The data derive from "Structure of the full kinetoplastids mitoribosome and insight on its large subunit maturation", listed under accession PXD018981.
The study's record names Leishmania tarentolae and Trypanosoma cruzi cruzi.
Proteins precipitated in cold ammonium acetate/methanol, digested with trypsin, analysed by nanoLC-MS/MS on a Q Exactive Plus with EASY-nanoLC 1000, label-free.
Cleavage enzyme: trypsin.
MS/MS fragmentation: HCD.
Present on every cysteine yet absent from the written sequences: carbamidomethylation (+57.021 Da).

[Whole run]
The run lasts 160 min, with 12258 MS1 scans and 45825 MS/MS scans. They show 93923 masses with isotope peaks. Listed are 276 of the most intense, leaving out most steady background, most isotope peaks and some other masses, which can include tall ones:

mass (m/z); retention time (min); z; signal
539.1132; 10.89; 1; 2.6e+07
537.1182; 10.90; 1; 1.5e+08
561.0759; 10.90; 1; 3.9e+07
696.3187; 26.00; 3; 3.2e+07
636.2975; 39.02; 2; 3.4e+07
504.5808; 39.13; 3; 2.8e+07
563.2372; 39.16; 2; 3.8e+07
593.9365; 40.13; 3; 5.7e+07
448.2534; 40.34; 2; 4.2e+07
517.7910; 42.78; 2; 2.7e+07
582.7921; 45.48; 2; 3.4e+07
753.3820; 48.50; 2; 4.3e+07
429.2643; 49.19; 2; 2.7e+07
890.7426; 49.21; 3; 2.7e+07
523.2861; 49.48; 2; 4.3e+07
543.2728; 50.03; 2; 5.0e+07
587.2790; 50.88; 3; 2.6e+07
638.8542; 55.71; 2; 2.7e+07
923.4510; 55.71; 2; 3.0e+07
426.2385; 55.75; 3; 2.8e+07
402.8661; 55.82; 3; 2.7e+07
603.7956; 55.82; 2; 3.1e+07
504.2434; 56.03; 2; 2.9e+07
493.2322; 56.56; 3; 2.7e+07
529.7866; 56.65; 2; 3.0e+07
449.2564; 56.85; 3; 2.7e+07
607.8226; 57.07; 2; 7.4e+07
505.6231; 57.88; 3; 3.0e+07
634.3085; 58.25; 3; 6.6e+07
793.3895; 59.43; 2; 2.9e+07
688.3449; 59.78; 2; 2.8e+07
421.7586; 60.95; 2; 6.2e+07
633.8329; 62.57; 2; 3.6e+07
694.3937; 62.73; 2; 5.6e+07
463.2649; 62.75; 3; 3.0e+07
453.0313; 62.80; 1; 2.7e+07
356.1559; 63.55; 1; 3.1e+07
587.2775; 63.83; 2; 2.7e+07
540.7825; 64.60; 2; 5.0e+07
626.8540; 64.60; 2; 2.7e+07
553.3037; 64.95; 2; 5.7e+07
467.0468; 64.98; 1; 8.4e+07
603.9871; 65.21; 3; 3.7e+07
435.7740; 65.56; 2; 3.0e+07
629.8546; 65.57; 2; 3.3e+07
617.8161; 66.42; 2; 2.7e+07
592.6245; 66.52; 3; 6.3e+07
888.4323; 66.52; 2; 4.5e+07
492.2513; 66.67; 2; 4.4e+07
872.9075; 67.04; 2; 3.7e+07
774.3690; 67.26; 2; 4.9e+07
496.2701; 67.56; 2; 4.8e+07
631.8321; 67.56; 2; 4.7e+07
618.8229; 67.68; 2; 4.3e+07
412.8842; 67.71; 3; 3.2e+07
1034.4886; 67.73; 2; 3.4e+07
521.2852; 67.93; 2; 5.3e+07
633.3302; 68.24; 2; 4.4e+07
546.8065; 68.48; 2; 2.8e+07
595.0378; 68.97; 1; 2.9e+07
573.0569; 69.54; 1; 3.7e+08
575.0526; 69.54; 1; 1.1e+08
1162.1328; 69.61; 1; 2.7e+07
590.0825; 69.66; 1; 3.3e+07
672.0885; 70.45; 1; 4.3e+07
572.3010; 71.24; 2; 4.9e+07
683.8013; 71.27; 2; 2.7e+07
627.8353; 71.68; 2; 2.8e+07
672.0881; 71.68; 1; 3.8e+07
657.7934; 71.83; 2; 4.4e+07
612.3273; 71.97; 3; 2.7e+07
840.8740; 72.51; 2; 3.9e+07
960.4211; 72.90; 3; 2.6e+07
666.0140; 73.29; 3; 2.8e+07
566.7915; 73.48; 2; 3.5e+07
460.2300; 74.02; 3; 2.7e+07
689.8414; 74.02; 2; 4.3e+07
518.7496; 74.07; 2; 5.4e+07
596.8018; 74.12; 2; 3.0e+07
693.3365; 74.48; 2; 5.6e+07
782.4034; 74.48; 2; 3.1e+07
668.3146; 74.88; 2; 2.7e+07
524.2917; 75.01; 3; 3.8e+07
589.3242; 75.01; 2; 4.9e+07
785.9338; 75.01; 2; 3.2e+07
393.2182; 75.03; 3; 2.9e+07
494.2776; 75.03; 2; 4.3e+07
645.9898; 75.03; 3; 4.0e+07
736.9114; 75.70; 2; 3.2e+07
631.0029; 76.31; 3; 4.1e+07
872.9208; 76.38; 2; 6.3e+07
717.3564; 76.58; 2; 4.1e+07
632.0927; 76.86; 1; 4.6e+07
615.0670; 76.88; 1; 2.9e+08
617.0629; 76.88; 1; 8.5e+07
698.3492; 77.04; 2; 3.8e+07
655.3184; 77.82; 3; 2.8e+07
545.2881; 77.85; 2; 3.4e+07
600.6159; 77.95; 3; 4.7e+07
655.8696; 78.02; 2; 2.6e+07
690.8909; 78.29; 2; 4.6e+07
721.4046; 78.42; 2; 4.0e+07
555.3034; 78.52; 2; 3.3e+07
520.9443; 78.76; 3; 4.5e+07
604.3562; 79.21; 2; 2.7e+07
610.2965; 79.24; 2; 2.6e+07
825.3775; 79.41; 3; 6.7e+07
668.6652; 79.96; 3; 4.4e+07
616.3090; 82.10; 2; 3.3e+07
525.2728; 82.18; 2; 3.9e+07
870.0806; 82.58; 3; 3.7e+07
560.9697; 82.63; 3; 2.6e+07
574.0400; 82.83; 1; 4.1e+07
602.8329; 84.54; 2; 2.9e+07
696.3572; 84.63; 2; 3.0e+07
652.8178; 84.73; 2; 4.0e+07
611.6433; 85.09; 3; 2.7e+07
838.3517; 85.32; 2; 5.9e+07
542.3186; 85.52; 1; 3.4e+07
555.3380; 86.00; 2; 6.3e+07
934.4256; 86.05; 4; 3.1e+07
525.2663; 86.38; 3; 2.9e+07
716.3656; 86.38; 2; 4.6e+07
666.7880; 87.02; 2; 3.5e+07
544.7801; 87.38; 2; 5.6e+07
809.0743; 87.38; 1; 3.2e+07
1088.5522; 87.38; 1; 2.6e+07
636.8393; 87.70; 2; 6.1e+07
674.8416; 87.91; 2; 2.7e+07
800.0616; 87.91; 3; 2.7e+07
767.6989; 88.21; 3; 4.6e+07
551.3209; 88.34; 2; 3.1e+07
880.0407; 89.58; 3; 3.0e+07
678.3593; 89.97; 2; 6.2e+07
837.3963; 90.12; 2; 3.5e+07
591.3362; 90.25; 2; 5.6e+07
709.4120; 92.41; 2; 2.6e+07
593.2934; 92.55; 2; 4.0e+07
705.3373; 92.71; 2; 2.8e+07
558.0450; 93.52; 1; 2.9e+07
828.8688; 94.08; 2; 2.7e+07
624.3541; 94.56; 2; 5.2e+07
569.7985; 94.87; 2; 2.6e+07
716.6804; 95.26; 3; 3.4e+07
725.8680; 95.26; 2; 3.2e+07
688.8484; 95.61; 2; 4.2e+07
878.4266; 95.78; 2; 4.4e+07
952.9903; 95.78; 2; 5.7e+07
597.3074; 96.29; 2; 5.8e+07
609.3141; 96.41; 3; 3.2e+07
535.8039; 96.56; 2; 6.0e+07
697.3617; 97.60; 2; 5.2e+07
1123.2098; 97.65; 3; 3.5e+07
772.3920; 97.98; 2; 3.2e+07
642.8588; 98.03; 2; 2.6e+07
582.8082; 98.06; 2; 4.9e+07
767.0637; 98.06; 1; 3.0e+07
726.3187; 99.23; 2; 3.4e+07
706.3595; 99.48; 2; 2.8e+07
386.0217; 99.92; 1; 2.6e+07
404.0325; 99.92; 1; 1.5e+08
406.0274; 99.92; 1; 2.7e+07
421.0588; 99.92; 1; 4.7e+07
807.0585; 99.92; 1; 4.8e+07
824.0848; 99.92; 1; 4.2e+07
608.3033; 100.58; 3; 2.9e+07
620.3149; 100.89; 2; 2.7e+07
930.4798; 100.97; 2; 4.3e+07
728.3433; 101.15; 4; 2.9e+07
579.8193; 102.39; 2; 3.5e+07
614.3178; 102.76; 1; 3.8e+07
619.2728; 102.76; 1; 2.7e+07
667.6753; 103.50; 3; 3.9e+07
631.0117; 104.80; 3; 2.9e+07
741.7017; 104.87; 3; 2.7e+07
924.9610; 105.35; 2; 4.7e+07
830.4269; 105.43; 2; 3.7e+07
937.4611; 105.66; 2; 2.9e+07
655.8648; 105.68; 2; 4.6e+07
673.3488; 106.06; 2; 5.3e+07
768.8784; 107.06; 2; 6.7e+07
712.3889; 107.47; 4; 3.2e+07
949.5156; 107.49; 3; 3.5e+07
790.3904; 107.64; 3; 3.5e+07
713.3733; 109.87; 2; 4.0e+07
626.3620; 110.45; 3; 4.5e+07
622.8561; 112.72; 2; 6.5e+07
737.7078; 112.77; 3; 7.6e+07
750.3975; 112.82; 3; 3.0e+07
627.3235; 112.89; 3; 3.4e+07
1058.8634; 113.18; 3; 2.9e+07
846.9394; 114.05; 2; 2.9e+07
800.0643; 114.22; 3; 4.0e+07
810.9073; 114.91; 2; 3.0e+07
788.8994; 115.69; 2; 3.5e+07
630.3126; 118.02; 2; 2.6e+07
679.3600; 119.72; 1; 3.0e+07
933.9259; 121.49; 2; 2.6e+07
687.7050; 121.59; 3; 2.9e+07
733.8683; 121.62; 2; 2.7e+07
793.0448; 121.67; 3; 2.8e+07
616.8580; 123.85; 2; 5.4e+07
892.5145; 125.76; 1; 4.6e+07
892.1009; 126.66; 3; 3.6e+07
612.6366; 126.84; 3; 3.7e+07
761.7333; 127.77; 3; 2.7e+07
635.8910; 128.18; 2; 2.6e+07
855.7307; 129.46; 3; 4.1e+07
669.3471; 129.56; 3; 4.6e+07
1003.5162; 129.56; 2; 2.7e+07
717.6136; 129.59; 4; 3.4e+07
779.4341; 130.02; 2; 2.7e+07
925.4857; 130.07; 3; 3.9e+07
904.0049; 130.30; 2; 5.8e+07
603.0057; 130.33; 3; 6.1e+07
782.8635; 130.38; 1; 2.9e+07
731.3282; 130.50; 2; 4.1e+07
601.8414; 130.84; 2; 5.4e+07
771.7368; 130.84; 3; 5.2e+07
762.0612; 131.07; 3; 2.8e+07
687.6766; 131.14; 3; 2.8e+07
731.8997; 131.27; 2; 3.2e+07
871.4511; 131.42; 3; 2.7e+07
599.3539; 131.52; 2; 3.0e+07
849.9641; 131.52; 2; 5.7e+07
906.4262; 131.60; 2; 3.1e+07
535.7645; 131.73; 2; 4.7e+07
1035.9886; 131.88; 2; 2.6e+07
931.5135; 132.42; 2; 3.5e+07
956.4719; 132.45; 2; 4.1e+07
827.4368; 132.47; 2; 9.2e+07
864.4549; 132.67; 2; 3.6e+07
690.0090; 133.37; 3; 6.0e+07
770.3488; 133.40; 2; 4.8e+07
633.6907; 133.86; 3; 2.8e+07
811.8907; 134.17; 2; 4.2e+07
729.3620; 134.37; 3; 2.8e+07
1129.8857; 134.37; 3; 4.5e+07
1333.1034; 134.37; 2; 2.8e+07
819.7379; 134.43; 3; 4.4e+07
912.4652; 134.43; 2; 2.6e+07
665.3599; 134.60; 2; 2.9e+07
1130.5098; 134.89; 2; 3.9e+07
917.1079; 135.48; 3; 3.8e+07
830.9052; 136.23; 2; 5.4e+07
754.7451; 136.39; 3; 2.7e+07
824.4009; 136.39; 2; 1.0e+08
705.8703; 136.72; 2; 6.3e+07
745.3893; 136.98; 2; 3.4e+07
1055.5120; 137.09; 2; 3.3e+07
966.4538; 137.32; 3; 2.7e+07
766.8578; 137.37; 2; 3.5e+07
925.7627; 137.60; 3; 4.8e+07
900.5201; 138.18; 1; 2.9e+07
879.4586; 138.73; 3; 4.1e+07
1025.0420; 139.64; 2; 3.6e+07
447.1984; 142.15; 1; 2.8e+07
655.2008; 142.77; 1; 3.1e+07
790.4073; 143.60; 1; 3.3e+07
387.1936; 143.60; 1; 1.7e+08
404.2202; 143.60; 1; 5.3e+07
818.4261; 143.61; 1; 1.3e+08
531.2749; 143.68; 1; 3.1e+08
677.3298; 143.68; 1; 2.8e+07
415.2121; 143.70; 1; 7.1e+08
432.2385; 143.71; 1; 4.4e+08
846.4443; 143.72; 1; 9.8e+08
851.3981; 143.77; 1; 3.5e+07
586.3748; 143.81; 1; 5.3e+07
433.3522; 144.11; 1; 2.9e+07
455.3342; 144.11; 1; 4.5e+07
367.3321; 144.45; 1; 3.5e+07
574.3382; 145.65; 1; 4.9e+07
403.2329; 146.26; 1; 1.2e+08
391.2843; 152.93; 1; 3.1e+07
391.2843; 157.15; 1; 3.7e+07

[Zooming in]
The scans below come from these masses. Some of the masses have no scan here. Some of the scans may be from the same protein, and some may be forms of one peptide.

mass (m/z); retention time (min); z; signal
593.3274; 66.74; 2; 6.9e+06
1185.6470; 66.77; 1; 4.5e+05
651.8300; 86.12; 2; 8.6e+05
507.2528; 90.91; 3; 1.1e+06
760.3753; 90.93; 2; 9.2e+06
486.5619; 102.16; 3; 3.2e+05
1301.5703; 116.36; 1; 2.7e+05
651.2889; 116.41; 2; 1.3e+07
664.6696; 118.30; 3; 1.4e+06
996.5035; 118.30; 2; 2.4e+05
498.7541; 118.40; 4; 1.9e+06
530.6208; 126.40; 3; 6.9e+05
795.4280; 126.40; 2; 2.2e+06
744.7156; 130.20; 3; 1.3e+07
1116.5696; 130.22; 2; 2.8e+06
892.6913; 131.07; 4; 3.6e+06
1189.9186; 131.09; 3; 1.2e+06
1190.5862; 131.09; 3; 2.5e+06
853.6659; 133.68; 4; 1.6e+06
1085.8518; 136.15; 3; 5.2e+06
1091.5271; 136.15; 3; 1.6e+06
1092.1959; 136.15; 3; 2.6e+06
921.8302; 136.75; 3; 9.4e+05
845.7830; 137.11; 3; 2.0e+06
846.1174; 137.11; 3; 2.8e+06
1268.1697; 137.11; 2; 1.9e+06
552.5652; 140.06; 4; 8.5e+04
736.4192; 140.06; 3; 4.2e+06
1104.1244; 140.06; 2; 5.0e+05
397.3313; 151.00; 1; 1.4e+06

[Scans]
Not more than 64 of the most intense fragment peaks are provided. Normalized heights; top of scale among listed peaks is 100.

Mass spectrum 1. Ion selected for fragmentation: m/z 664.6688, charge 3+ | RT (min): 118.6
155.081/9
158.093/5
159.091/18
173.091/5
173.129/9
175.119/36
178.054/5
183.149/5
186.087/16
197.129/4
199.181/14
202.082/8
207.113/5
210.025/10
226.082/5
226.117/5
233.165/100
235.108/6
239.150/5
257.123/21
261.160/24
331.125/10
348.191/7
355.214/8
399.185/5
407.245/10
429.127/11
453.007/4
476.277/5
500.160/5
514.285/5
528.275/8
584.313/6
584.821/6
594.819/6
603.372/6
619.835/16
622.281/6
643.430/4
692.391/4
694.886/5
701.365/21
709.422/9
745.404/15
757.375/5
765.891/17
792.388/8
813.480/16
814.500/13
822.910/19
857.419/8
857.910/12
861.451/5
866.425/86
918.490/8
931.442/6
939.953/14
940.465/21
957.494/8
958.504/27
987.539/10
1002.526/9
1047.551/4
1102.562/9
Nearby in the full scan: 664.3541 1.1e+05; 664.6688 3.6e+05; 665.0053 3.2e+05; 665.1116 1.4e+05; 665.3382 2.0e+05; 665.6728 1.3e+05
Assigned peaks: 233.165 -> a2+, 866.425 -> y15++, 175.119 -> y1+, 261.160 -> b2+, 701.365 -> y12++, 822.910 -> y14++, 765.891 -> y13++, 619.835 -> y11++, 939.953 -> y16++, 857.910 -> y15-NH3++, 331.125 -> int. SNE, 709.422 -> y6+, 857.419 -> y15-H2O++, 355.214 -> y6++, 202.082 -> int. SN, 348.191 -> b3+, 931.442 -> y16-NH3++, 584.313 -> y10++, 235.108 -> int. FS, 158.093 -> y1-NH3+, 757.375 -> y13-NH3++, 476.277 -> y8++, 207.113 -> int. FS-CO, 692.391 -> y6-NH3+
Candidate sequences:
1. LFSNEYASEIEGALHRR [0.99]

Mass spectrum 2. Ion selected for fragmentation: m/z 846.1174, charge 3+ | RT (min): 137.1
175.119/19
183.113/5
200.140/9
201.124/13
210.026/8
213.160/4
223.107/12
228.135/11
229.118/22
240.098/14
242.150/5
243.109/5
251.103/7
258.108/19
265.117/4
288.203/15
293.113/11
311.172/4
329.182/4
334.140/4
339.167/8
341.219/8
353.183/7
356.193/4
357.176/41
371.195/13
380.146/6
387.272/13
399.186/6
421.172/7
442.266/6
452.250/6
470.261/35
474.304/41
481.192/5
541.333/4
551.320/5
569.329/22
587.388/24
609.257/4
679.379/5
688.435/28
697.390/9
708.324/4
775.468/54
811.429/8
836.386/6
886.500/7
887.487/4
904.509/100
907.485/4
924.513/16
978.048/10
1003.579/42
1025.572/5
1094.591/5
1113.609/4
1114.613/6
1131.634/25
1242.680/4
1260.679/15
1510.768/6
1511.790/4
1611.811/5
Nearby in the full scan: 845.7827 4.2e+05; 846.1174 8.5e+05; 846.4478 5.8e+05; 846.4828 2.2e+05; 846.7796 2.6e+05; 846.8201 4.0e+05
Assigned peaks: 904.509 -> y8+, 775.468 -> y7+, 1003.579 -> y9+, 357.176 -> b3+, 474.304 -> y4+, 470.261 -> b4+, 688.435 -> y6+, 1131.634 -> y10+, 587.388 -> y5+, 229.118 -> b2+, 569.329 -> b5+, 175.119 -> y1+, 258.108 -> int. EQ, 924.513 -> b8+, 1260.679 -> y11+, 288.203 -> y2+, 240.098 -> int. EQ-H2O, 201.124 -> a2+, 371.195 -> int. EQL, 387.272 -> y3+, 223.107 -> int. SY-CO, 293.113 -> int. YE, 228.135 -> int. VQ, 200.140 -> int. VQ-CO, 697.390 -> b6+, 339.167 -> b3-H2O+, 811.429 -> b7+, 341.219 -> int. QLV, 353.183 -> int. EQL-H2O, 886.500 -> y8-H2O+, 251.103 -> int. SY, 421.172 -> int. YEQ, 1510.768 -> y13+, 442.266 -> a4+, 380.146 -> int. SYE, 1114.613 -> y10-NH3+, 452.250 -> b4-H2O+, 243.109 -> int. QN, 551.320 -> b5-H2O+, 1611.811 -> y14+, 1025.572 -> b9+, 242.150 -> int. QL, 679.379 -> b6-H2O+, 1094.591 -> b10-H2O+, 481.192 -> int. TSYE, 1242.680 -> y11-H2O+, 356.193 -> int. QNL, 887.487 -> y8-NH3+, 265.117 -> int. YE-CO, 329.182 -> a3+, 213.160 -> int. LV, 541.333 -> a5+, 907.485 -> b8-NH3+
Candidate sequences:
1. VEQLVQNLTSYEQVESTLSVLR via the M+1 peak [0.99]

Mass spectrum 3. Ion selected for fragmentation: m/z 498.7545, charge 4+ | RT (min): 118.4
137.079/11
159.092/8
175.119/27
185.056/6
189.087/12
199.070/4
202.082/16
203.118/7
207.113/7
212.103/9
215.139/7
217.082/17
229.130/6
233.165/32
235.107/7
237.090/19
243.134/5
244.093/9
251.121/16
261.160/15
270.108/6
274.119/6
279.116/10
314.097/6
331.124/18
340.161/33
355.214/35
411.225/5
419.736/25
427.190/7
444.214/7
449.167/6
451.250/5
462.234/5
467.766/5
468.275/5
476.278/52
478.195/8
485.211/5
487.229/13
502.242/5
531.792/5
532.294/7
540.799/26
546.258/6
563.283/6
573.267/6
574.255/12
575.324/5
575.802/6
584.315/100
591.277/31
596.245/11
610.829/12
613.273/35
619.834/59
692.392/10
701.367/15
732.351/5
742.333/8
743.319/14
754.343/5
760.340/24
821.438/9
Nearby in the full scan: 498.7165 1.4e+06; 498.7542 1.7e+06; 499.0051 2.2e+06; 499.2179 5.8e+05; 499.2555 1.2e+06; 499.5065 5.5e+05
Same neutral mass as scan 1, in a different charge state and at about the same time. Recurring here: scan 1's b2+, y1+, y6++, y8++, y10++, y11++ and y12++.
Assigned peaks: 584.315 -> y10++, 619.834 -> y11++, 476.278 -> y8++, 355.214 -> y6++, 233.165 -> a2+, 591.277 -> b5+, 175.119 -> y1+, 540.799 -> y9++, 419.736 -> y7++, 331.124 -> int. SNE, 217.082 -> int. SE, 202.082 -> int. SN, 261.160 -> b2+, 701.367 -> y12++, 610.829 -> y11-H2O++, 189.087 -> int. SE-CO, 574.255 -> b5-NH3+, 692.392 -> y6-NH3+, 821.438 -> y7-NH3+, 244.093 -> int. NE, 478.195 -> int. FSNE, 207.113 -> int. FS-CO, 235.107 -> int. FS, 215.139 -> int. EI-CO, 573.267 -> b5-H2O+, 563.283 -> a5+, 575.802 -> y10-NH3++, 462.234 -> b4+, 468.275 -> y3+, 243.134 -> int. EI, 411.225 -> y7-NH3++, 451.250 -> y3-NH3+, 754.343 -> b6+, 531.792 -> y9-H2O++, 467.766 -> y8-NH3++, 199.070 -> int. SE-H2O
Candidate sequences:
1. LFSNEYASEIEGALHRR [0.99]

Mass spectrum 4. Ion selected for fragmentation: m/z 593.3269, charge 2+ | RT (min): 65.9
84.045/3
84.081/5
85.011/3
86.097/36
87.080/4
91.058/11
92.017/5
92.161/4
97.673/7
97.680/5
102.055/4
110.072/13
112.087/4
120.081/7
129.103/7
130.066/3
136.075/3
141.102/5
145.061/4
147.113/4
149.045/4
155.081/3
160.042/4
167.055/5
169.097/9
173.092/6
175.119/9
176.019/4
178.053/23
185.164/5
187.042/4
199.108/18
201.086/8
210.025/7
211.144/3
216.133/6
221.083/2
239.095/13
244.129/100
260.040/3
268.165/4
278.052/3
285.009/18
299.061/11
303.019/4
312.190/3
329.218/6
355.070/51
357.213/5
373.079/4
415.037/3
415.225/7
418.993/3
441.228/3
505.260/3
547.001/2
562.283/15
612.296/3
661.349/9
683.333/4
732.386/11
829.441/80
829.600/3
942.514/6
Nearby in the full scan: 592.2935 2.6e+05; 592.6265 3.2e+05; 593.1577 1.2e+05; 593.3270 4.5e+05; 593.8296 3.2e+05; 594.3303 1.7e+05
Assigned peaks: 244.129 -> b3+, 829.441 -> y9+, 86.097 -> immonium L/I, 562.283 -> y6+, 732.386 -> y8+, 661.349 -> y7+, 169.097 -> int. PA, 201.086 -> int. EA, 129.103 -> y1-H2O+, 415.225 -> y9++, 216.133 -> a3+, 173.092 -> int. EA-CO, 329.218 -> a4+, 357.213 -> b4+, 141.102 -> int. PA-CO, 84.081 -> immonium K-NH3, 145.061 -> b2+, 102.055 -> immonium E, 268.165 -> int. PAV, 147.113 -> y1+, 84.045 -> immonium E-H2O, 505.260 -> y5+, 211.144 -> int. LP
Candidate sequences:
1. SGVLPAVGSEAAK [0.99]

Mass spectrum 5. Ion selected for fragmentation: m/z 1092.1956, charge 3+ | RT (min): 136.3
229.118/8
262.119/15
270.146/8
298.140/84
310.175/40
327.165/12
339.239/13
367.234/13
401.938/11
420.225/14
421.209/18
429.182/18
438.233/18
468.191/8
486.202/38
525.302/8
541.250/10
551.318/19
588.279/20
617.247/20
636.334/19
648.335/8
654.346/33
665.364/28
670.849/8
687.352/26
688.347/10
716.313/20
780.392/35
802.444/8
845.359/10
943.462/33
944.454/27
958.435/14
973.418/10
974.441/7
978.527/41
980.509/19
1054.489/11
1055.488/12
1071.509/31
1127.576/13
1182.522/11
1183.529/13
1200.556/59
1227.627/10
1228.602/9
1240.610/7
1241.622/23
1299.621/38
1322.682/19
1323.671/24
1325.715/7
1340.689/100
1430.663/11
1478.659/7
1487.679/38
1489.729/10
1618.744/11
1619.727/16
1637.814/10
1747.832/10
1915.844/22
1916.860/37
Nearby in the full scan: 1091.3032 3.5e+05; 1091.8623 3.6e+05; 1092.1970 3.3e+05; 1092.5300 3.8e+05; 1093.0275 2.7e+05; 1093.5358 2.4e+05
Assigned peaks: 1340.689 -> b13+, 298.140 -> int. PAE, 1200.556 -> y9+, 310.175 -> y2+, 1487.679 -> y12+, 1299.621 -> y10+, 780.392 -> y6+, 943.462 -> y7+, 654.346 -> b7+, 1071.509 -> y8+, 665.364 -> y5+, 1323.671 -> b13-NH3+, 1241.622 -> b12+, 588.279 -> int. PTQFN, 551.318 -> y4+, 980.509 -> b10+, 1322.682 -> b13-H2O+, 636.334 -> b7-H2O+, 421.209 -> y3-NH3+, 438.233 -> y3+, 262.119 -> int. FN, 420.225 -> y3-H2O+, 1183.529 -> y9-NH3+, 1127.576 -> b11+, 367.234 -> b4+, 339.239 -> a4+, 1055.488 -> y8-NH3+ iso1, 327.165 -> int. PTQ, 1054.489 -> y8-NH3+, 1430.663 -> y11+, 1637.814 -> b16+, 229.118 -> int. VE, 525.302 -> b6+, 648.335 -> y5-NH3+
Candidate sequences:
1. IGPVGTEPTQFNVPAEM[+15.9949]GMVEQYDNLQYK via the M+3 peak [0.90]

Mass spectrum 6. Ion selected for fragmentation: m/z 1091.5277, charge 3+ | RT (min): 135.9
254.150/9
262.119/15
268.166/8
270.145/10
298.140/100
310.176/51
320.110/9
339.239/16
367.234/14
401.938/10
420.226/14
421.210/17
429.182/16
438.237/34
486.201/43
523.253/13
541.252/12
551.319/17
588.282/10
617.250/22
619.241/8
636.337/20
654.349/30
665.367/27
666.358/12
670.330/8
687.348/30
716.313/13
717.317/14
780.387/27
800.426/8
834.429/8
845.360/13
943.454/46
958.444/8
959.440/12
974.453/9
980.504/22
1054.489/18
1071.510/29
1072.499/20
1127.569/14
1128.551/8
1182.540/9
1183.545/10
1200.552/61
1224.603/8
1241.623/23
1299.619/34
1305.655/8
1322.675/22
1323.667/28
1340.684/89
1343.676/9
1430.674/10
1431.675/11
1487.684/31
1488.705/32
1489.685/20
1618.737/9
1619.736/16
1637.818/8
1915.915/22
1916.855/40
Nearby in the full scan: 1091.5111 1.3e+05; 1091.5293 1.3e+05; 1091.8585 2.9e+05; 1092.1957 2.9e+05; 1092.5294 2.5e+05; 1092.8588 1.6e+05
Assigned peaks: 298.140 -> int. PAE, 1340.684 -> b13+, 1200.552 -> y9+, 310.176 -> y2+, 943.454 -> y7+, 1299.619 -> y10+, 438.237 -> y3+, 1487.684 -> y12+, 654.349 -> b7+, 687.348 -> int. PTQFNV, 1071.510 -> y8+, 1323.667 -> b13-NH3+, 665.367 -> y5+, 780.387 -> y6+, 1241.623 -> b12+, 980.504 -> b10+, 1322.675 -> b13-H2O+, 636.337 -> b7-H2O+, 1054.489 -> y8-NH3+, 421.210 -> y3-NH3+, 551.319 -> y4+, 339.239 -> a4+, 262.119 -> int. FN, 420.226 -> y3-H2O+, 367.234 -> b4+, 1127.569 -> b11+, 1431.675 -> y11+ iso1, 1430.674 -> y11+, 1183.545 -> y9-H2O+ iso1, 588.282 -> int. PTQFN, 1182.540 -> y9-H2O+, 254.150 -> int. GPV, 268.166 -> b3+, 834.429 -> b9-H2O+, 1637.818 -> b16+, 1224.603 -> b12-NH3+
Candidate sequences:
1. IGPVGTEPTQFNVPAEM[+15.9949]GMVEQYDNLQYK via the M+1 peak [0.90]

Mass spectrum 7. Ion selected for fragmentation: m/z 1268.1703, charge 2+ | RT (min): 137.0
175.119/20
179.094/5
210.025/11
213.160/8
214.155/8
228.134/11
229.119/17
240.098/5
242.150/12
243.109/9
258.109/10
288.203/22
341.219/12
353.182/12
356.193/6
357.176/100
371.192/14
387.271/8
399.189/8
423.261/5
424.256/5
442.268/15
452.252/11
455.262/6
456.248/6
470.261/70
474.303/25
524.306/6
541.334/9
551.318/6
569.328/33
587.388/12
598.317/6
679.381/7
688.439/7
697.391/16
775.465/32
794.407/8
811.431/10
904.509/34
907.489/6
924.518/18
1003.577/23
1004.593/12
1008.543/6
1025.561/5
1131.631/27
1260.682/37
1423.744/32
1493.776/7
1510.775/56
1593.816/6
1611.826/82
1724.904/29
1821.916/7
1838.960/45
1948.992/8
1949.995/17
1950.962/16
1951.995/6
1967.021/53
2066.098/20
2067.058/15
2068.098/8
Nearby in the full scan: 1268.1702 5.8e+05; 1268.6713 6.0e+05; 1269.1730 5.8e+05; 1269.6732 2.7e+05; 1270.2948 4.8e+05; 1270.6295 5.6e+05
Assigned peaks: 357.176 -> b3+, 1611.826 -> y14+, 470.261 -> b4+, 1510.775 -> y13+, 1967.021 -> y17+, 1838.960 -> y16+, 1260.682 -> y11+, 904.509 -> y8+, 569.328 -> b5+, 1423.744 -> y12+, 775.465 -> y7+, 1724.904 -> y15+, 1131.631 -> y10+, 474.303 -> y4+, 1003.577 -> y9+, 288.203 -> y2+, 175.119 -> y1+, 2066.098 -> y18+, 924.518 -> b8+, 1949.995 -> y17-NH3+, 229.119 -> b2+, 697.391 -> b6+, 442.268 -> a4+, 371.192 -> int. EQL, 341.219 -> int. QLV, 353.182 -> int. EQL-H2O, 587.388 -> y5+, 242.150 -> int. QL, 228.134 -> int. VQ, 452.252 -> b4-H2O+, 258.109 -> int. EQ, 811.431 -> b7+, 541.334 -> a5+, 243.109 -> int. QN, 214.155 -> int. QL-CO, 213.160 -> int. LV, 794.407 -> b7-NH3+, 1948.992 -> y17-H2O+, 387.271 -> y3+, 688.439 -> y6+, 679.381 -> b6-H2O+, 1821.916 -> y16-NH3+, 551.318 -> b5-H2O+, 1008.543 -> b9-NH3+, 907.489 -> b8-NH3+, 1593.816 -> y14-H2O+, 356.193 -> int. QNL, 455.262 -> int. LVQN, 240.098 -> int. EQ-H2O, 1025.561 -> b9+
Candidate sequences:
1. VEQLVQNLTSYEQVESTLSVLR [0.99]

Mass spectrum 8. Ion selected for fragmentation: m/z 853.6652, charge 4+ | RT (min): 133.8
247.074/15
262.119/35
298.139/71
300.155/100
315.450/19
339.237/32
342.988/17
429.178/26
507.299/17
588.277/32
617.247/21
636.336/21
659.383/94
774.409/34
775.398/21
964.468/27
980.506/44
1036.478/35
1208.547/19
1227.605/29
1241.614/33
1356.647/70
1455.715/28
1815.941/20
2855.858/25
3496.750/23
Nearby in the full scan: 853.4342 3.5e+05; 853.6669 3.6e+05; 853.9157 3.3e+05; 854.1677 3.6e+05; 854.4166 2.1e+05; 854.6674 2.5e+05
Assigned peaks: 298.139 -> int. PAE, 1356.647 -> y10+, 980.506 -> b10+, 1036.478 -> y17++, 1241.614 -> b12+, 588.277 -> int. PTQFN, 1227.605 -> y9+, 1455.715 -> y11+, 429.178 -> int. PAEM, 636.336 -> b7-H2O+
Candidate sequences:
1. IGPVGTEPTQFNVPAEMGMVEQYDNLQYKR [0.60]

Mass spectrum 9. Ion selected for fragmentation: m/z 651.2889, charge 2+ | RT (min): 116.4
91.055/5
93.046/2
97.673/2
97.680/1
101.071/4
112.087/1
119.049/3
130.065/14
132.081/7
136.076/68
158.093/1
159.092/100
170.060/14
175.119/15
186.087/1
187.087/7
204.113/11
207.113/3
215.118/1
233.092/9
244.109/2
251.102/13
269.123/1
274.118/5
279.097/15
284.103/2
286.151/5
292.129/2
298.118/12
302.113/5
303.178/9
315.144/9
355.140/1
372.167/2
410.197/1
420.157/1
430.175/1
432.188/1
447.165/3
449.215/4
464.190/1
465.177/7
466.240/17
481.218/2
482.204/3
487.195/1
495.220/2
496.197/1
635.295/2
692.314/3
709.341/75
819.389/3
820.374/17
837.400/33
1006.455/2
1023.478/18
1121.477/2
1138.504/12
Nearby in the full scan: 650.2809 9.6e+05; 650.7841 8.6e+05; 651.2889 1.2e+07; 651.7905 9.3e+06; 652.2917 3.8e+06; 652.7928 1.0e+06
Assigned peaks: 159.092 -> immonium W, 709.341 -> y5+, 136.076 -> immonium Y, 837.400 -> y6+, 1023.478 -> y7+, 466.240 -> y3+, 820.374 -> y6-NH3+, 175.119 -> y1+, 279.097 -> b2+, 251.102 -> a2+, 1138.504 -> y8+, 303.178 -> y2+, 315.144 -> int. WQ, 465.177 -> b3+, 274.118 -> int. DW-CO, 302.113 -> int. DW, 286.151 -> y2-NH3+, 449.215 -> y3-NH3+, 101.071 -> immonium Q, 692.314 -> y5-NH3+, 447.165 -> b3-H2O+, 292.129 -> int. YQ, 1121.477 -> y8-NH3+, 244.109 -> int. GW, 372.167 -> int. WQG, 1006.455 -> y7-NH3+, 635.295 -> y4-NH3+, 430.175 -> int. DWQ, 158.093 -> y1-NH3+, 112.087 -> immonium R-NH3, 487.195 -> int. DWQG, 186.087 -> int. QG
Candidate sequences:
1. YDWQGWYQR [0.99]

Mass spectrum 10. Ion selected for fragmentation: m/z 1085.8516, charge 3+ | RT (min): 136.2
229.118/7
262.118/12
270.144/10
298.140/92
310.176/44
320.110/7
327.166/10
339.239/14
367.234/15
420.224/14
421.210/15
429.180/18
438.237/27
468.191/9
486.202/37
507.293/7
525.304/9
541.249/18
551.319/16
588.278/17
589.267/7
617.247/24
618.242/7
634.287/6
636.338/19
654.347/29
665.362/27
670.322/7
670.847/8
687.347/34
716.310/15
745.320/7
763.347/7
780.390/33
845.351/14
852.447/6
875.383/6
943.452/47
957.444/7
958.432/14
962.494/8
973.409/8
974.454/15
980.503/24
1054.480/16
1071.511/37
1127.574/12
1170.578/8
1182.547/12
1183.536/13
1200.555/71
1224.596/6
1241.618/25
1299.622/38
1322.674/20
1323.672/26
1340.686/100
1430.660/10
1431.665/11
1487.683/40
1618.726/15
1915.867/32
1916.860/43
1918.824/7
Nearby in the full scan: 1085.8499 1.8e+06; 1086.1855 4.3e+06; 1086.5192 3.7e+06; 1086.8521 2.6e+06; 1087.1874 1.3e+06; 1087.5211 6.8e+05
Assigned peaks: 1340.686 -> b13+, 298.140 -> int. PAE, 1200.555 -> y9+, 943.452 -> y7+, 310.176 -> y2+, 1916.860 -> y16+ iso1, 1487.683 -> y12+, 1299.622 -> y10+, 486.202 -> int. PAEMG, 1071.511 -> y8+, 687.347 -> int. PTQFNV, 780.390 -> y6+, 1915.867 -> y16+, 654.347 -> b7+, 665.362 -> y5+, 438.237 -> y3+, 1323.672 -> b13-H2O+ iso1, 1241.618 -> b12+, 617.247 -> int. PAEMGM, 980.503 -> b10+, 1322.674 -> b13-H2O+, 636.338 -> b7-H2O+, 429.180 -> int. PAEM, 588.278 -> int. PTQFN, 551.319 -> y4+, 1054.480 -> y8-NH3+, 1618.726 -> y13+, 367.234 -> b4+, 421.210 -> y3-NH3+, 420.224 -> y3-H2O+, 339.239 -> a4+, 958.432 -> y16++, 1183.536 -> y9-NH3+, 1182.547 -> y9-H2O+, 262.118 -> int. FN, 1127.574 -> b11+, 1431.665 -> y11+ iso1, 327.166 -> int. PTQ, 1430.660 -> y11+, 525.304 -> b6+, 962.494 -> b10-H2O+, 507.293 -> b6-H2O+, 320.110 -> int. MGM, 229.118 -> int. VE, 852.447 -> b9+, 1224.596 -> b12-NH3+
Candidate sequences:
1. IGPVGTEPTQFNVPAEMGMVEQYDNLQYK [0.99]

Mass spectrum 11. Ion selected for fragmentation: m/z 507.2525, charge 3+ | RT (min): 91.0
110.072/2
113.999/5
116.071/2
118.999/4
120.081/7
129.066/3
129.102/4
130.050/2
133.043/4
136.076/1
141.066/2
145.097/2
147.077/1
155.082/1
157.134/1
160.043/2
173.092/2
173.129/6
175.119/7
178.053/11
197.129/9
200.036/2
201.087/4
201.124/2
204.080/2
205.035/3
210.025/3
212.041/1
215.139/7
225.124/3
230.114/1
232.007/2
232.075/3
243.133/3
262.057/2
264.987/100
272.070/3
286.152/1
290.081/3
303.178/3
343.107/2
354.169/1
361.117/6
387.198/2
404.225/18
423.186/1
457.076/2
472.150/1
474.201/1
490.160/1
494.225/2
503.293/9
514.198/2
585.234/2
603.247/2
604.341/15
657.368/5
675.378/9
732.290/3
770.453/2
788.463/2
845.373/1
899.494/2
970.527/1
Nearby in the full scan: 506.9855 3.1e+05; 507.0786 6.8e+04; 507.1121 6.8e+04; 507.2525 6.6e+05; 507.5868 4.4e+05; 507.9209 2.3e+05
Assigned peaks: 404.225 -> y3+, 604.341 -> y5+, 503.293 -> y4+, 675.378 -> y6+, 175.119 -> y1+, 215.139 -> a2+, 361.117 -> int. ECA, 657.368 -> y6-H2O+, 133.043 -> immonium C(cam), 225.124 -> b2-H2O+, 243.133 -> b2+, 732.290 -> b6+, 303.178 -> y2+, 343.107 -> int. ECA-H2O, 770.453 -> y7-H2O+, 788.463 -> y7+, 603.247 -> b5+, 585.234 -> b5-H2O+, 899.494 -> y8-H2O+, 514.198 -> b4-H2O+, 387.198 -> y3-NH3+, 354.169 -> b3-H2O+, 490.160 -> int. ECAE, 970.527 -> y9-H2O+, 474.201 -> int. LECA, 845.373 -> b7+, 286.152 -> y2-NH3+
Candidate sequences:
1. ELECAELATVTQR [0.99]

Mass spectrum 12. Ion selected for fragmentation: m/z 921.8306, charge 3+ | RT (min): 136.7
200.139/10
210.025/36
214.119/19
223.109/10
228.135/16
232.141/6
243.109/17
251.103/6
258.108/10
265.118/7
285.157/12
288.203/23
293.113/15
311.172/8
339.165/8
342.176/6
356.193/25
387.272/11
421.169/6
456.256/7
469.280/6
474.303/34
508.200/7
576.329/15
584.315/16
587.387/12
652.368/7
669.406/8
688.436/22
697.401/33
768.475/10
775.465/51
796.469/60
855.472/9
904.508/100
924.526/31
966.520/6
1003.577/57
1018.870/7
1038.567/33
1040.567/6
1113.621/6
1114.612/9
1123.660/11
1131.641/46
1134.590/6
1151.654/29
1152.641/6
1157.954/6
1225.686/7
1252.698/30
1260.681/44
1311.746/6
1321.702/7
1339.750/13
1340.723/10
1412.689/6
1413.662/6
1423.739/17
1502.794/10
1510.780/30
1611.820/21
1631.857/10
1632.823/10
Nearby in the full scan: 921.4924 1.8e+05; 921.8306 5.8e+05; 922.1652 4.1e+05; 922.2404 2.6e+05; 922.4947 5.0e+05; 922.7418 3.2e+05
Assigned peaks: 904.508 -> y8+, 796.469 -> b7+, 1003.577 -> y9+, 775.465 -> y7+, 1131.641 -> y10+, 1260.681 -> y11+, 474.303 -> y4+, 697.401 -> b6+, 1038.567 -> b9+, 924.526 -> b8+, 1510.780 -> y13+, 1252.698 -> b11+, 1151.654 -> b10+, 356.193 -> int. QNL, 288.203 -> y2+, 688.436 -> y6+, 1611.820 -> y14+, 243.109 -> int. QN, 1423.739 -> y12+, 228.135 -> int. VQ, 584.315 -> b5+, 576.329 -> b10++, 293.113 -> int. YE, 587.387 -> y5+, 387.272 -> y3+, 1123.660 -> a10+, 1502.794 -> b13+, 258.108 -> int. EQ, 200.139 -> int. VQ-CO, 223.109 -> int. SY-CO, 768.475 -> a7+, 1114.612 -> y10-NH3+, 669.406 -> a6+, 456.256 -> b4+, 508.200 -> int. SYEQ, 265.118 -> int. YE-CO, 421.169 -> int. YEQ, 1113.621 -> y10-H2O+, 342.176 -> int. VQN, 469.280 -> int. QLVQ, 251.103 -> int. SY
Candidate sequences:
1. ARVEQLVQNLTSYEQVESTLSVLR via the M+1 peak [0.99]

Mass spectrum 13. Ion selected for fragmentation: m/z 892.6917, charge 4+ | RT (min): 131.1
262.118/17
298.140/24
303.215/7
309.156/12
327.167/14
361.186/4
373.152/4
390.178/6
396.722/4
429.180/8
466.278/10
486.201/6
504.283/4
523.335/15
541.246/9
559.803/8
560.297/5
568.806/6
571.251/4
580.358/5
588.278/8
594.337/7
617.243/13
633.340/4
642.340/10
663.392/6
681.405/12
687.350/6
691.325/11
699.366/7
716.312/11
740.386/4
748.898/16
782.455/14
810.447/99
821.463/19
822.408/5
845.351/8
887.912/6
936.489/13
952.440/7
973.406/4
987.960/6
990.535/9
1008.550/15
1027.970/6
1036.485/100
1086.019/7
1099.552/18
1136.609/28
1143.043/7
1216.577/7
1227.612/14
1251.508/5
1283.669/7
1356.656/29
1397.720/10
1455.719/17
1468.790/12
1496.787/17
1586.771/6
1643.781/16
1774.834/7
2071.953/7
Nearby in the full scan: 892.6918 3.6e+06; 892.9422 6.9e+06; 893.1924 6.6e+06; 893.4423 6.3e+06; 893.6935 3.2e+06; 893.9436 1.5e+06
Assigned peaks: 1036.485 -> y17++, 810.447 -> b8+, 1356.656 -> y10+, 1136.609 -> b11+, 298.140 -> int. PAE, 821.463 -> y6+, 1099.552 -> y8+, 1496.787 -> b14+, 1455.719 -> y11+, 262.118 -> int. FN, 1643.781 -> y13+, 748.898 -> b14++, 1008.550 -> b10+, 523.335 -> b5+, 327.167 -> int. PTQ, 1227.612 -> y9+, 782.455 -> a8+, 617.243 -> int. PAEMGM, 936.489 -> y7+, 1468.790 -> a14+, 681.405 -> b7+, 309.156 -> int. PTQ-H2O, 691.325 -> y17+++, 1397.720 -> b13+, 642.340 -> b12++, 466.278 -> y3+, 990.535 -> b10-H2O+, 429.180 -> int. PAEM, 588.278 -> int. PTQFN, 559.803 -> b11-H2O++, 1143.043 -> y19++, 952.440 -> y15++, 1216.577 -> y20++, 594.337 -> y4+, 1086.019 -> y18++, 699.366 -> b13++, 1283.669 -> b12+, 2071.953 -> y17+, 303.215 -> y2+, 1774.834 -> y14+, 1027.970 -> y17-NH3++, 887.912 -> y14++, 486.201 -> int. PAEMG, 568.806 -> b11++, 687.350 -> int. PTQFNV, 987.960 -> y16++, 1586.771 -> y12+, 390.178 -> int. QFN, 663.392 -> b7-H2O+, 560.297 -> b11-NH3++, 580.358 -> b6+, 740.386 -> b14-NH3++, 361.186 -> int. FNV, 633.340 -> b12-H2O++, 396.722 -> b8-H2O++
Candidate sequences:
1. RIGPVGTEPTQFNVPAEMGMVEQYDNLQYKR [0.99]

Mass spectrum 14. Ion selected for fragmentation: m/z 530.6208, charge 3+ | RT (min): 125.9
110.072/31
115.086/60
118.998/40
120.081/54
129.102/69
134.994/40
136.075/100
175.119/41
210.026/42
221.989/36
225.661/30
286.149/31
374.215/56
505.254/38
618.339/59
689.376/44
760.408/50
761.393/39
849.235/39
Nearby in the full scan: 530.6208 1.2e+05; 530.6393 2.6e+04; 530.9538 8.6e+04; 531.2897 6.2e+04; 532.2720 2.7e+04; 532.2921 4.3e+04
Assigned peaks: 136.075 -> immonium Y, 618.339 -> y5+, 374.215 -> y3+, 760.408 -> y7+, 689.376 -> y6+, 175.119 -> y1+, 505.254 -> y4+, 286.149 -> y2-NH3+
Candidate sequences:
1. LSYVPQAAAALMAQR [0.90]

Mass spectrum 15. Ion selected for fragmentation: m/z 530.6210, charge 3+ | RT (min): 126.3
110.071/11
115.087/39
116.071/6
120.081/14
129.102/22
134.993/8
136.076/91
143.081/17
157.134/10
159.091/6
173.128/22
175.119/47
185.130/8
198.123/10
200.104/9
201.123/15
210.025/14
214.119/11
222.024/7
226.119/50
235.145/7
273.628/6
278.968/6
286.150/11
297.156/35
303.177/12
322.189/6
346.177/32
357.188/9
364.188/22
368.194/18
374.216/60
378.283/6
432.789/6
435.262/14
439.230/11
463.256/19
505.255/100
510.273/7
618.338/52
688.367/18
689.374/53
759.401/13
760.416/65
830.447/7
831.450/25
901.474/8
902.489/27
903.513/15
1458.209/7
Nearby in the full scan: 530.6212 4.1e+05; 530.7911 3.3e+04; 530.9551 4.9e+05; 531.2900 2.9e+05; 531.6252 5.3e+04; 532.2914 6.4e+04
Same precursor as scan 14 and at about the same time. Recurring here: scan 14's y1+, y3+, y4+, y5+, y6+ and y7+.
Assigned peaks: 505.255 -> y4+, 136.076 -> immonium Y, 760.416 -> y7+, 374.216 -> y3+, 689.374 -> y6+, 618.338 -> y5+, 226.119 -> int. PQ, 175.119 -> y1+, 115.087 -> int. AA-CO, 297.156 -> int. PQA, 346.177 -> b3-H2O+, 902.489 -> y9+, 831.450 -> y8+, 364.188 -> b3+, 173.128 -> a2+, 463.256 -> b4+, 368.194 -> int. PQAA, 688.367 -> b6+, 143.081 -> int. AA, 201.123 -> b2+, 435.262 -> a4+, 759.401 -> b7+, 303.177 -> y2+, 214.119 -> int. AAA, 286.150 -> y2-NH3+, 439.230 -> int. PQAAA, 157.134 -> int. AL-CO, 198.123 -> int. PQ-CO, 357.188 -> y3-NH3+, 200.104 -> int. QA, 901.474 -> b9+, 185.130 -> int. AL, 830.447 -> b8+
Candidate sequences:
1. LSYVPQAAAALMAQR [0.99]

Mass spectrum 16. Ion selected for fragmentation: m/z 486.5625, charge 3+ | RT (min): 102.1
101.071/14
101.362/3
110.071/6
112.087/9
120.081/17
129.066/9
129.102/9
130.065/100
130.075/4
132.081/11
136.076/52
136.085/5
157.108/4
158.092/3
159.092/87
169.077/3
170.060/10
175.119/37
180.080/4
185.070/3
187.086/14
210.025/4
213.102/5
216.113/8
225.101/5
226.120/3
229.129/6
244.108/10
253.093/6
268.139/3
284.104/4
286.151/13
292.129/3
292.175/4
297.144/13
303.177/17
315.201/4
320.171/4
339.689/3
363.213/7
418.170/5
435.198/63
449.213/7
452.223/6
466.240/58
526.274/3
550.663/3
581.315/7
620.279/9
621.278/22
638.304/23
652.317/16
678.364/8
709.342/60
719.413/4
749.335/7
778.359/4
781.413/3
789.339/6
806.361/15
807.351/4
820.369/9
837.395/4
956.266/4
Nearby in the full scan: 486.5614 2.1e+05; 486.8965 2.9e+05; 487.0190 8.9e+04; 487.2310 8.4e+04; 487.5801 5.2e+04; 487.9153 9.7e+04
Relative to scan 9, the neutral mass is about 156.10 Da heavier. Shared peaks include scan 9's y1+, y2+, y3+, y5+ and y6+. Shifted by that mass: that scan's b2+ to 435.198 (b3+ here), b3+ to 621.278 (b4+ here).
Assigned peaks: 159.092 -> immonium W, 435.198 -> b3+, 709.342 -> y5+, 466.240 -> y3+, 136.076 -> immonium Y, 175.119 -> y1+, 621.278 -> b4+, 303.177 -> y2+, 652.317 -> y4+, 806.361 -> b6+, 101.071 -> immonium Q, 286.151 -> y2-NH3+, 244.108 -> int. GW, 820.369 -> y6-NH3+, 112.087 -> immonium R-NH3, 216.113 -> int. GW-CO, 749.335 -> b5+, 449.213 -> y3-NH3+, 789.339 -> b6-NH3+, 418.170 -> b3-NH3+, 320.171 -> b2+, 157.108 -> y1-H2O+, 837.395 -> y6+, 778.359 -> a6+, 292.175 -> a2+, 292.129 -> int. YQ, 158.092 -> y1-NH3+
Candidate sequences:
1. RYDWQGWYQR [0.99]

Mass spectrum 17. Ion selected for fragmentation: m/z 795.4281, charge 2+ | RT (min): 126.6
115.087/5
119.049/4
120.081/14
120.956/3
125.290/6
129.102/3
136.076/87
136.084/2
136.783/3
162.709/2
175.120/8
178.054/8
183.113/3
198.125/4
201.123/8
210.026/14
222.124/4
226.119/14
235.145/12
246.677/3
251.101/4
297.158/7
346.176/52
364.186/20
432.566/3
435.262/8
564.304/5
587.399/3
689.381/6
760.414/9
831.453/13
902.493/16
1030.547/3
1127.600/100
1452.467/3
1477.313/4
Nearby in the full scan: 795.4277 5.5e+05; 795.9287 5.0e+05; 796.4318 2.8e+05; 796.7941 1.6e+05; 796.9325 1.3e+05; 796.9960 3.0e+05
Same neutral mass as scan 15, at another charge and at about the same time. Shared peaks include scan 15's b2+, b3+, y1+, y6+, y7+, y8+ and y9+.
Assigned peaks: 1127.600 -> y11+, 136.076 -> immonium Y, 346.176 -> b3-H2O+, 364.186 -> b3+, 902.493 -> y9+, 226.119 -> int. PQ, 831.453 -> y8+, 760.414 -> y7+, 175.120 -> y1+, 201.123 -> b2+, 297.158 -> int. PQA, 689.381 -> y6+, 564.304 -> y11++, 251.101 -> int. SY, 198.125 -> int. PQ-CO, 1030.547 -> y10+, 183.113 -> b2-H2O+
Candidate sequences:
1. LSYVPQAAAALMAQR [0.99]

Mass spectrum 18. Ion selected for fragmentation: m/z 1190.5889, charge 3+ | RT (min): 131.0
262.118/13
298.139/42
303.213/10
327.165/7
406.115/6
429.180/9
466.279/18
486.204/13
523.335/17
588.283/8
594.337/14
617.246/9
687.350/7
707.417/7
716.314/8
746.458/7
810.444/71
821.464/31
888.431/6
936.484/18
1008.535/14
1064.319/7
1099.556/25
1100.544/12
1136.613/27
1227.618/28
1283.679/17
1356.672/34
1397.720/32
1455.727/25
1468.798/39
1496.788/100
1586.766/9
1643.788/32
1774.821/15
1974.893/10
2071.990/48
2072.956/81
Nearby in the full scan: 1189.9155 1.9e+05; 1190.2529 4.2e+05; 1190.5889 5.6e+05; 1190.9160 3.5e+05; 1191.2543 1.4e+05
Assigned peaks: 1496.788 -> b14+, 810.444 -> b8+, 2071.990 -> y17+, 298.139 -> int. PAE, 1468.798 -> a14+, 1356.672 -> y10+, 1643.788 -> y13+, 1397.720 -> b13+, 821.464 -> y6+, 1227.618 -> y9+, 1136.613 -> b11+, 1455.727 -> y11+, 1099.556 -> y8+, 466.279 -> y3+, 936.484 -> y7+, 1283.679 -> b12+, 523.335 -> b5+, 1774.821 -> y14+, 594.337 -> y4+, 1008.535 -> b10+, 262.118 -> int. FN, 486.204 -> int. PAEMG, 303.213 -> y2+, 1974.893 -> y16+, 429.180 -> int. PAEM, 617.246 -> int. PAEMGM, 1586.766 -> y12+, 588.283 -> int. PTQFN, 687.350 -> int. PTQFNV, 707.417 -> y5+, 327.165 -> int. PTQ
Candidate sequences:
1. RIGPVGTEPTQFNVPAEMGMVEQYDNLQYKR via the M+2 peak [0.99]

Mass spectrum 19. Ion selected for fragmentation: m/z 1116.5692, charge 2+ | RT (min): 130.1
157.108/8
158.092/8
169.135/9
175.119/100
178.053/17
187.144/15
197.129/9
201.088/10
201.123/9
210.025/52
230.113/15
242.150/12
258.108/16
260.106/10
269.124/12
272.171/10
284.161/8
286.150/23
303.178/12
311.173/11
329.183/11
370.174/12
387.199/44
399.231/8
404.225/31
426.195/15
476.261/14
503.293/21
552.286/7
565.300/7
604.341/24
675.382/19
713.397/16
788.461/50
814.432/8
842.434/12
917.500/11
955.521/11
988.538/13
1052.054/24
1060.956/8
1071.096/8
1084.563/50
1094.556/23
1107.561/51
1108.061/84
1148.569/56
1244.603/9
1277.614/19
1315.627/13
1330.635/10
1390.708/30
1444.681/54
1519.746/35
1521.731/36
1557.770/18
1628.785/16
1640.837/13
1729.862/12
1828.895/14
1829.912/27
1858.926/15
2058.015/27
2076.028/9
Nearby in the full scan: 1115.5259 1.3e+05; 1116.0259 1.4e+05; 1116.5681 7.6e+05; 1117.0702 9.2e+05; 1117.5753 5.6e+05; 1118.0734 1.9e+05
Against scan 11, this peptide measures about 712.39 Da heavier. Recurring here: that scan's y1+, y2+, y3+, y4+, y5+, y6+ and y7+. Shifted by that mass: scan 11's b2+ to 955.521 (b9+ here), b5+ to 1315.627 (b12+ here), b6+ to 1444.681 (b13+ here), b7+ to 1557.770 (b14+ here).
Assigned peaks: 175.119 -> y1+, 1108.061 -> parent-NH3++, 1148.569 -> y10+, 1444.681 -> b13+, 1107.561 -> parent-H2O++, 1084.563 -> b10+, 788.461 -> y7+, 387.199 -> y3-NH3+, 1519.746 -> y13+, 404.225 -> y3+, 1390.708 -> y12+, 2058.015 -> b19+, 1829.912 -> b17+ iso1, 1052.054 -> y19++, 604.341 -> y5+, 286.150 -> y2-NH3+, 503.293 -> y4+, 1277.614 -> y11+, 675.382 -> y6+, 1557.770 -> b14+, 258.108 -> b3+, 713.397 -> b7+, 1628.785 -> b15+, 1858.926 -> y16-NH3+, 426.195 -> b5-H2O+, 230.113 -> a3+, 1828.895 -> b17+, 1315.627 -> b12+, 988.538 -> y9+, 1729.862 -> b16+, 842.434 -> b8+, 303.178 -> y2+, 311.173 -> int. VTQ-H2O, 955.521 -> b9+, 329.183 -> int. VTQ, 917.500 -> y8+, 201.088 -> b2+, 201.123 -> int. SL, 1244.603 -> b11+, 158.092 -> y1-NH3+, 157.108 -> y1-H2O+
Candidate sequences:
1. EAGVSLRELECAELATVTQR [0.99]

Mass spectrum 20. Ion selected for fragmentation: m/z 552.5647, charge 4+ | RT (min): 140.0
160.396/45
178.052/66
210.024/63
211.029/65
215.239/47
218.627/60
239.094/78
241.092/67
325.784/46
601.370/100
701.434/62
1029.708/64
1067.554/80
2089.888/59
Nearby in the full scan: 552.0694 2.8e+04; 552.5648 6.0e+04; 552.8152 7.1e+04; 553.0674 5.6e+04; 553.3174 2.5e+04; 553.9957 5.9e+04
Assigned peaks: 601.370 -> y5+, 1067.554 -> b10+
Candidate sequences:
1. IVDRPQVDSGVLDLVLEAIR [0.60]

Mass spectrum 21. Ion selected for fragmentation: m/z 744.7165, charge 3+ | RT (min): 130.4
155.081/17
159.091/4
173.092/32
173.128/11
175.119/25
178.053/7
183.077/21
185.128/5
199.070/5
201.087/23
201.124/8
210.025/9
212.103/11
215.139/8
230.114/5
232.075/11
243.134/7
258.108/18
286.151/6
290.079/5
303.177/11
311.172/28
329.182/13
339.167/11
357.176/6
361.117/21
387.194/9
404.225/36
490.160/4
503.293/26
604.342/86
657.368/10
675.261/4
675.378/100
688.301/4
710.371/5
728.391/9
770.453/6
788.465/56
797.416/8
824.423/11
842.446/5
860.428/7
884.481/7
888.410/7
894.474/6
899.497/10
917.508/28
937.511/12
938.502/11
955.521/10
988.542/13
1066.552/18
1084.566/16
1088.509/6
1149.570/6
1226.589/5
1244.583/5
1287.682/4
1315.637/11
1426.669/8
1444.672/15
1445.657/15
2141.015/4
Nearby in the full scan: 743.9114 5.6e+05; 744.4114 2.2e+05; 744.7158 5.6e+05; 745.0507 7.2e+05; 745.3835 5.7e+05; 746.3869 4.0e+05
The same neutral mass as scan 19, in a different charge state and at about the same time. The peaks in common include scan 19's y2+, y3+, y4+, y5+, y6+, y7+, y8+ and y9+.
Assigned peaks: 675.378 -> y6+, 604.342 -> y5+, 788.465 -> y7+, 404.225 -> y3+, 173.092 -> a2+, 917.508 -> y8+, 503.293 -> y4+, 175.119 -> y1+, 201.087 -> b2+, 361.117 -> int. ECA, 183.077 -> b2-H2O+, 1066.552 -> b10-H2O+, 258.108 -> b3+, 1084.566 -> b10+, 1444.672 -> b13+, 988.542 -> y9+, 329.182 -> a4+, 937.511 -> b9-H2O+, 303.177 -> y2+, 824.423 -> b8-H2O+, 173.128 -> int. SL-CO, 1315.637 -> b12+, 232.075 -> int. CA, 938.502 -> b9-NH3+, 339.167 -> b4-H2O+, 657.368 -> y6-H2O+, 955.521 -> b9+, 899.497 -> y8-H2O+, 387.194 -> y3-NH3+, 1426.669 -> b13-H2O+, 201.124 -> int. SL, 215.139 -> int. EL-CO, 243.134 -> int. EL, 357.176 -> b4+, 286.151 -> y2-NH3+, 770.453 -> y7-H2O+, 230.114 -> a3+, 185.128 -> int. LA, 290.079 -> int. EC, 1226.589 -> b11-H2O+, 1244.583 -> b11+, 842.446 -> b8+, 490.160 -> int. ECAE
Candidate sequences:
1. EAGVSLRELECAELATVTQR [0.99]

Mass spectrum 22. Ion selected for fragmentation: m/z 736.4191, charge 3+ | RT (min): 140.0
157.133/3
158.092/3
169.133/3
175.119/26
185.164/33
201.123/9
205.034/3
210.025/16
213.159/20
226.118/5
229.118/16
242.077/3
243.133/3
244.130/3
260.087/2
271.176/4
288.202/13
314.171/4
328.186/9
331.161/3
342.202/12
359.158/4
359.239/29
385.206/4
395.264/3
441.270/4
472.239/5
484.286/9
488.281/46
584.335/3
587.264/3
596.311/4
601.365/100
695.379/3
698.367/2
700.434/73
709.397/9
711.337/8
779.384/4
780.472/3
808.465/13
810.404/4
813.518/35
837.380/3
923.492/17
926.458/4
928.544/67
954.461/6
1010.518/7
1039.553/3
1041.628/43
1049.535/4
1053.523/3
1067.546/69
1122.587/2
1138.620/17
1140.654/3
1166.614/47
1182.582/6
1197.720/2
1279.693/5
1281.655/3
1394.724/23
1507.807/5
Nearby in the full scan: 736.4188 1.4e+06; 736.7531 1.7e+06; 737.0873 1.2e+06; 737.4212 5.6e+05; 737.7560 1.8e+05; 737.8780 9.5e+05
Assigned peaks: 601.365 -> y5+, 700.434 -> y6+, 1067.546 -> b10+, 928.544 -> y8+, 1166.614 -> b11+, 488.281 -> y4+, 1041.628 -> y9+, 813.518 -> y7+, 185.164 -> a2+, 359.239 -> y3+, 175.119 -> y1+, 1394.724 -> b13+, 213.159 -> b2+, 923.492 -> b8+, 1138.620 -> a11+, 229.118 -> int. LD, 288.202 -> y2+, 808.465 -> b7+, 342.202 -> int. LDL, 328.186 -> b3+, 709.397 -> b6+, 201.123 -> int. LD-CO, 484.286 -> b4+, 1010.518 -> b9+, 226.118 -> int. PQ, 1279.693 -> b12+, 1507.807 -> b14+, 359.158 -> int. VDSG, 271.176 -> y2-NH3+, 385.206 -> int. GVLD, 1049.535 -> b10-H2O+, 441.270 -> int. VLDL, 314.171 -> int. LEA, 1039.553 -> a10+, 780.472 -> a7+, 244.130 -> int. SGV, 243.133 -> int. LE, 584.335 -> y5-NH3+, 158.092 -> y1-NH3+, 242.077 -> int. DSG-H2O, 260.087 -> int. DSG, 1197.720 -> y11+
Candidate sequences:
1. IVDRPQVDSGVLDLVLEAIR [0.99]

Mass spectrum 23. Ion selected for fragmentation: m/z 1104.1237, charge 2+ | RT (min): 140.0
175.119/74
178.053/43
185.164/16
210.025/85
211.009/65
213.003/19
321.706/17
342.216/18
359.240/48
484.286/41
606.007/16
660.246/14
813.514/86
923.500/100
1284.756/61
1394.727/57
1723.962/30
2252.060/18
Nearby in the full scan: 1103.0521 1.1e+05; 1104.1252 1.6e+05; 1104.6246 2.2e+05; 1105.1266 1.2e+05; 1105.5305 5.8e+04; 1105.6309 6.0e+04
The same neutral mass as scan 22, in a different charge state and at about the same time. The peaks in common include that scan's b4+, b8+, b13+, y1+, y3+ and y7+.
Assigned peaks: 923.500 -> b8+, 813.514 -> y7+, 175.119 -> y1+, 1284.756 -> y12+, 1394.727 -> b13+, 359.240 -> y3+, 484.286 -> b4+, 1723.962 -> y16+, 342.216 -> y3-NH3+, 185.164 -> a2+
Candidate sequences:
1. IVDRPQVDSGVLDLVLEAIR [0.90]

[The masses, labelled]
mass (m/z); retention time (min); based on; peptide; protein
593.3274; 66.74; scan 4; SGVLPAVGSEAAK; Uncharacterized protein (A0A640KK59)
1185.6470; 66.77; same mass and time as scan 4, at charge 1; SGVLPAVGSEAAK; Uncharacterized protein (A0A640KK59)
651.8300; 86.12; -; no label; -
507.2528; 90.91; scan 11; ELECAELATVTQR; Uncharacterized protein (A0A640KK59)
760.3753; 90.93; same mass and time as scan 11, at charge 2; ELECAELATVTQR; Uncharacterized protein (A0A640KK59)
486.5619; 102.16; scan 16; RYDWQGWYQR; Uncharacterized protein (A0A640KK59)
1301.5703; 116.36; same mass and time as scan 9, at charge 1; YDWQGWYQR; Uncharacterized protein (A0A640KK59)
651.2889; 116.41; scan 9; YDWQGWYQR; Uncharacterized protein (A0A640KK59)
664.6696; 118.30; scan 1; LFSNEYASEIEGALHRR; Uncharacterized protein (A0A640KK59)
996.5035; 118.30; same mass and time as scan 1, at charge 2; LFSNEYASEIEGALHRR; Uncharacterized protein (A0A640KK59)
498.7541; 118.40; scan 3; LFSNEYASEIEGALHRR; Uncharacterized protein (A0A640KK59)
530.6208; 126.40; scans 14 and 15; LSYVPQAAAALMAQR; Uncharacterized protein (A0A640KK59)
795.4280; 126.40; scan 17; LSYVPQAAAALMAQR; Uncharacterized protein (A0A640KK59)
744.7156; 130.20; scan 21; EAGVSLRELECAELATVTQR; Uncharacterized protein (A0A640KK59)
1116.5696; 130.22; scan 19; EAGVSLRELECAELATVTQR; Uncharacterized protein (A0A640KK59)
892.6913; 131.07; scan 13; RIGPVGTEPTQFNVPAEMGMVEQYDNLQYKR; Uncharacterized protein (A0A640KK59)
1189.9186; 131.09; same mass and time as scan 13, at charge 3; RIGPVGTEPTQFNVPAEMGMVEQYDNLQYKR; Uncharacterized protein (A0A640KK59)
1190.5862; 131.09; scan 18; RIGPVGTEPTQFNVPAEMGMVEQYDNLQYKR via the M+2 peak; Uncharacterized protein (A0A640KK59)
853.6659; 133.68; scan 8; IGPVGTEPTQFNVPAEMGMVEQYDNLQYKR (uncertain); Uncharacterized protein (A0A640KK59), if the peptide is right
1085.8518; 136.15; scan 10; IGPVGTEPTQFNVPAEMGMVEQYDNLQYK; Uncharacterized protein (A0A640KK59)
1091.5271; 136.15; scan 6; IGPVGTEPTQFNVPAEM[+15.9949]GMVEQYDNLQYK via the M+1 peak; Uncharacterized protein (A0A640KK59)
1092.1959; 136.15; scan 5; IGPVGTEPTQFNVPAEM[+15.9949]GMVEQYDNLQYK via the M+3 peak; Uncharacterized protein (A0A640KK59)
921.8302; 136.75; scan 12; ARVEQLVQNLTSYEQVESTLSVLR via the M+1 peak; Uncharacterized protein (A0A640KK59)
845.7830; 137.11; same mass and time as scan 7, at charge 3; VEQLVQNLTSYEQVESTLSVLR; Uncharacterized protein (A0A640KK59)
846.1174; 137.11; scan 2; VEQLVQNLTSYEQVESTLSVLR via the M+1 peak; Uncharacterized protein (A0A640KK59)
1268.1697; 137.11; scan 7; VEQLVQNLTSYEQVESTLSVLR; Uncharacterized protein (A0A640KK59)
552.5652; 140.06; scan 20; IVDRPQVDSGVLDLVLEAIR (uncertain); Uncharacterized protein (A0A640KK59), if the peptide is right
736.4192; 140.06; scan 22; IVDRPQVDSGVLDLVLEAIR; Uncharacterized protein (A0A640KK59)
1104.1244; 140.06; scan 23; IVDRPQVDSGVLDLVLEAIR; Uncharacterized protein (A0A640KK59)
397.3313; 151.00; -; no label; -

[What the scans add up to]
- Scans 1, 2, 3, 4, 5, 6, 7, 9, 10, 11, 12, 13, 14, 15, 16, 17, 18, 19, 21, 22 and 23: 12 peptides of Uncharacterized protein (LtaPh_2706400, A0A640KK59). These scans cover residues 530-546, 555-618, 627-639, 655-669 and 673-712 of its 891 residues. Scans 8 and 20 may belong here too.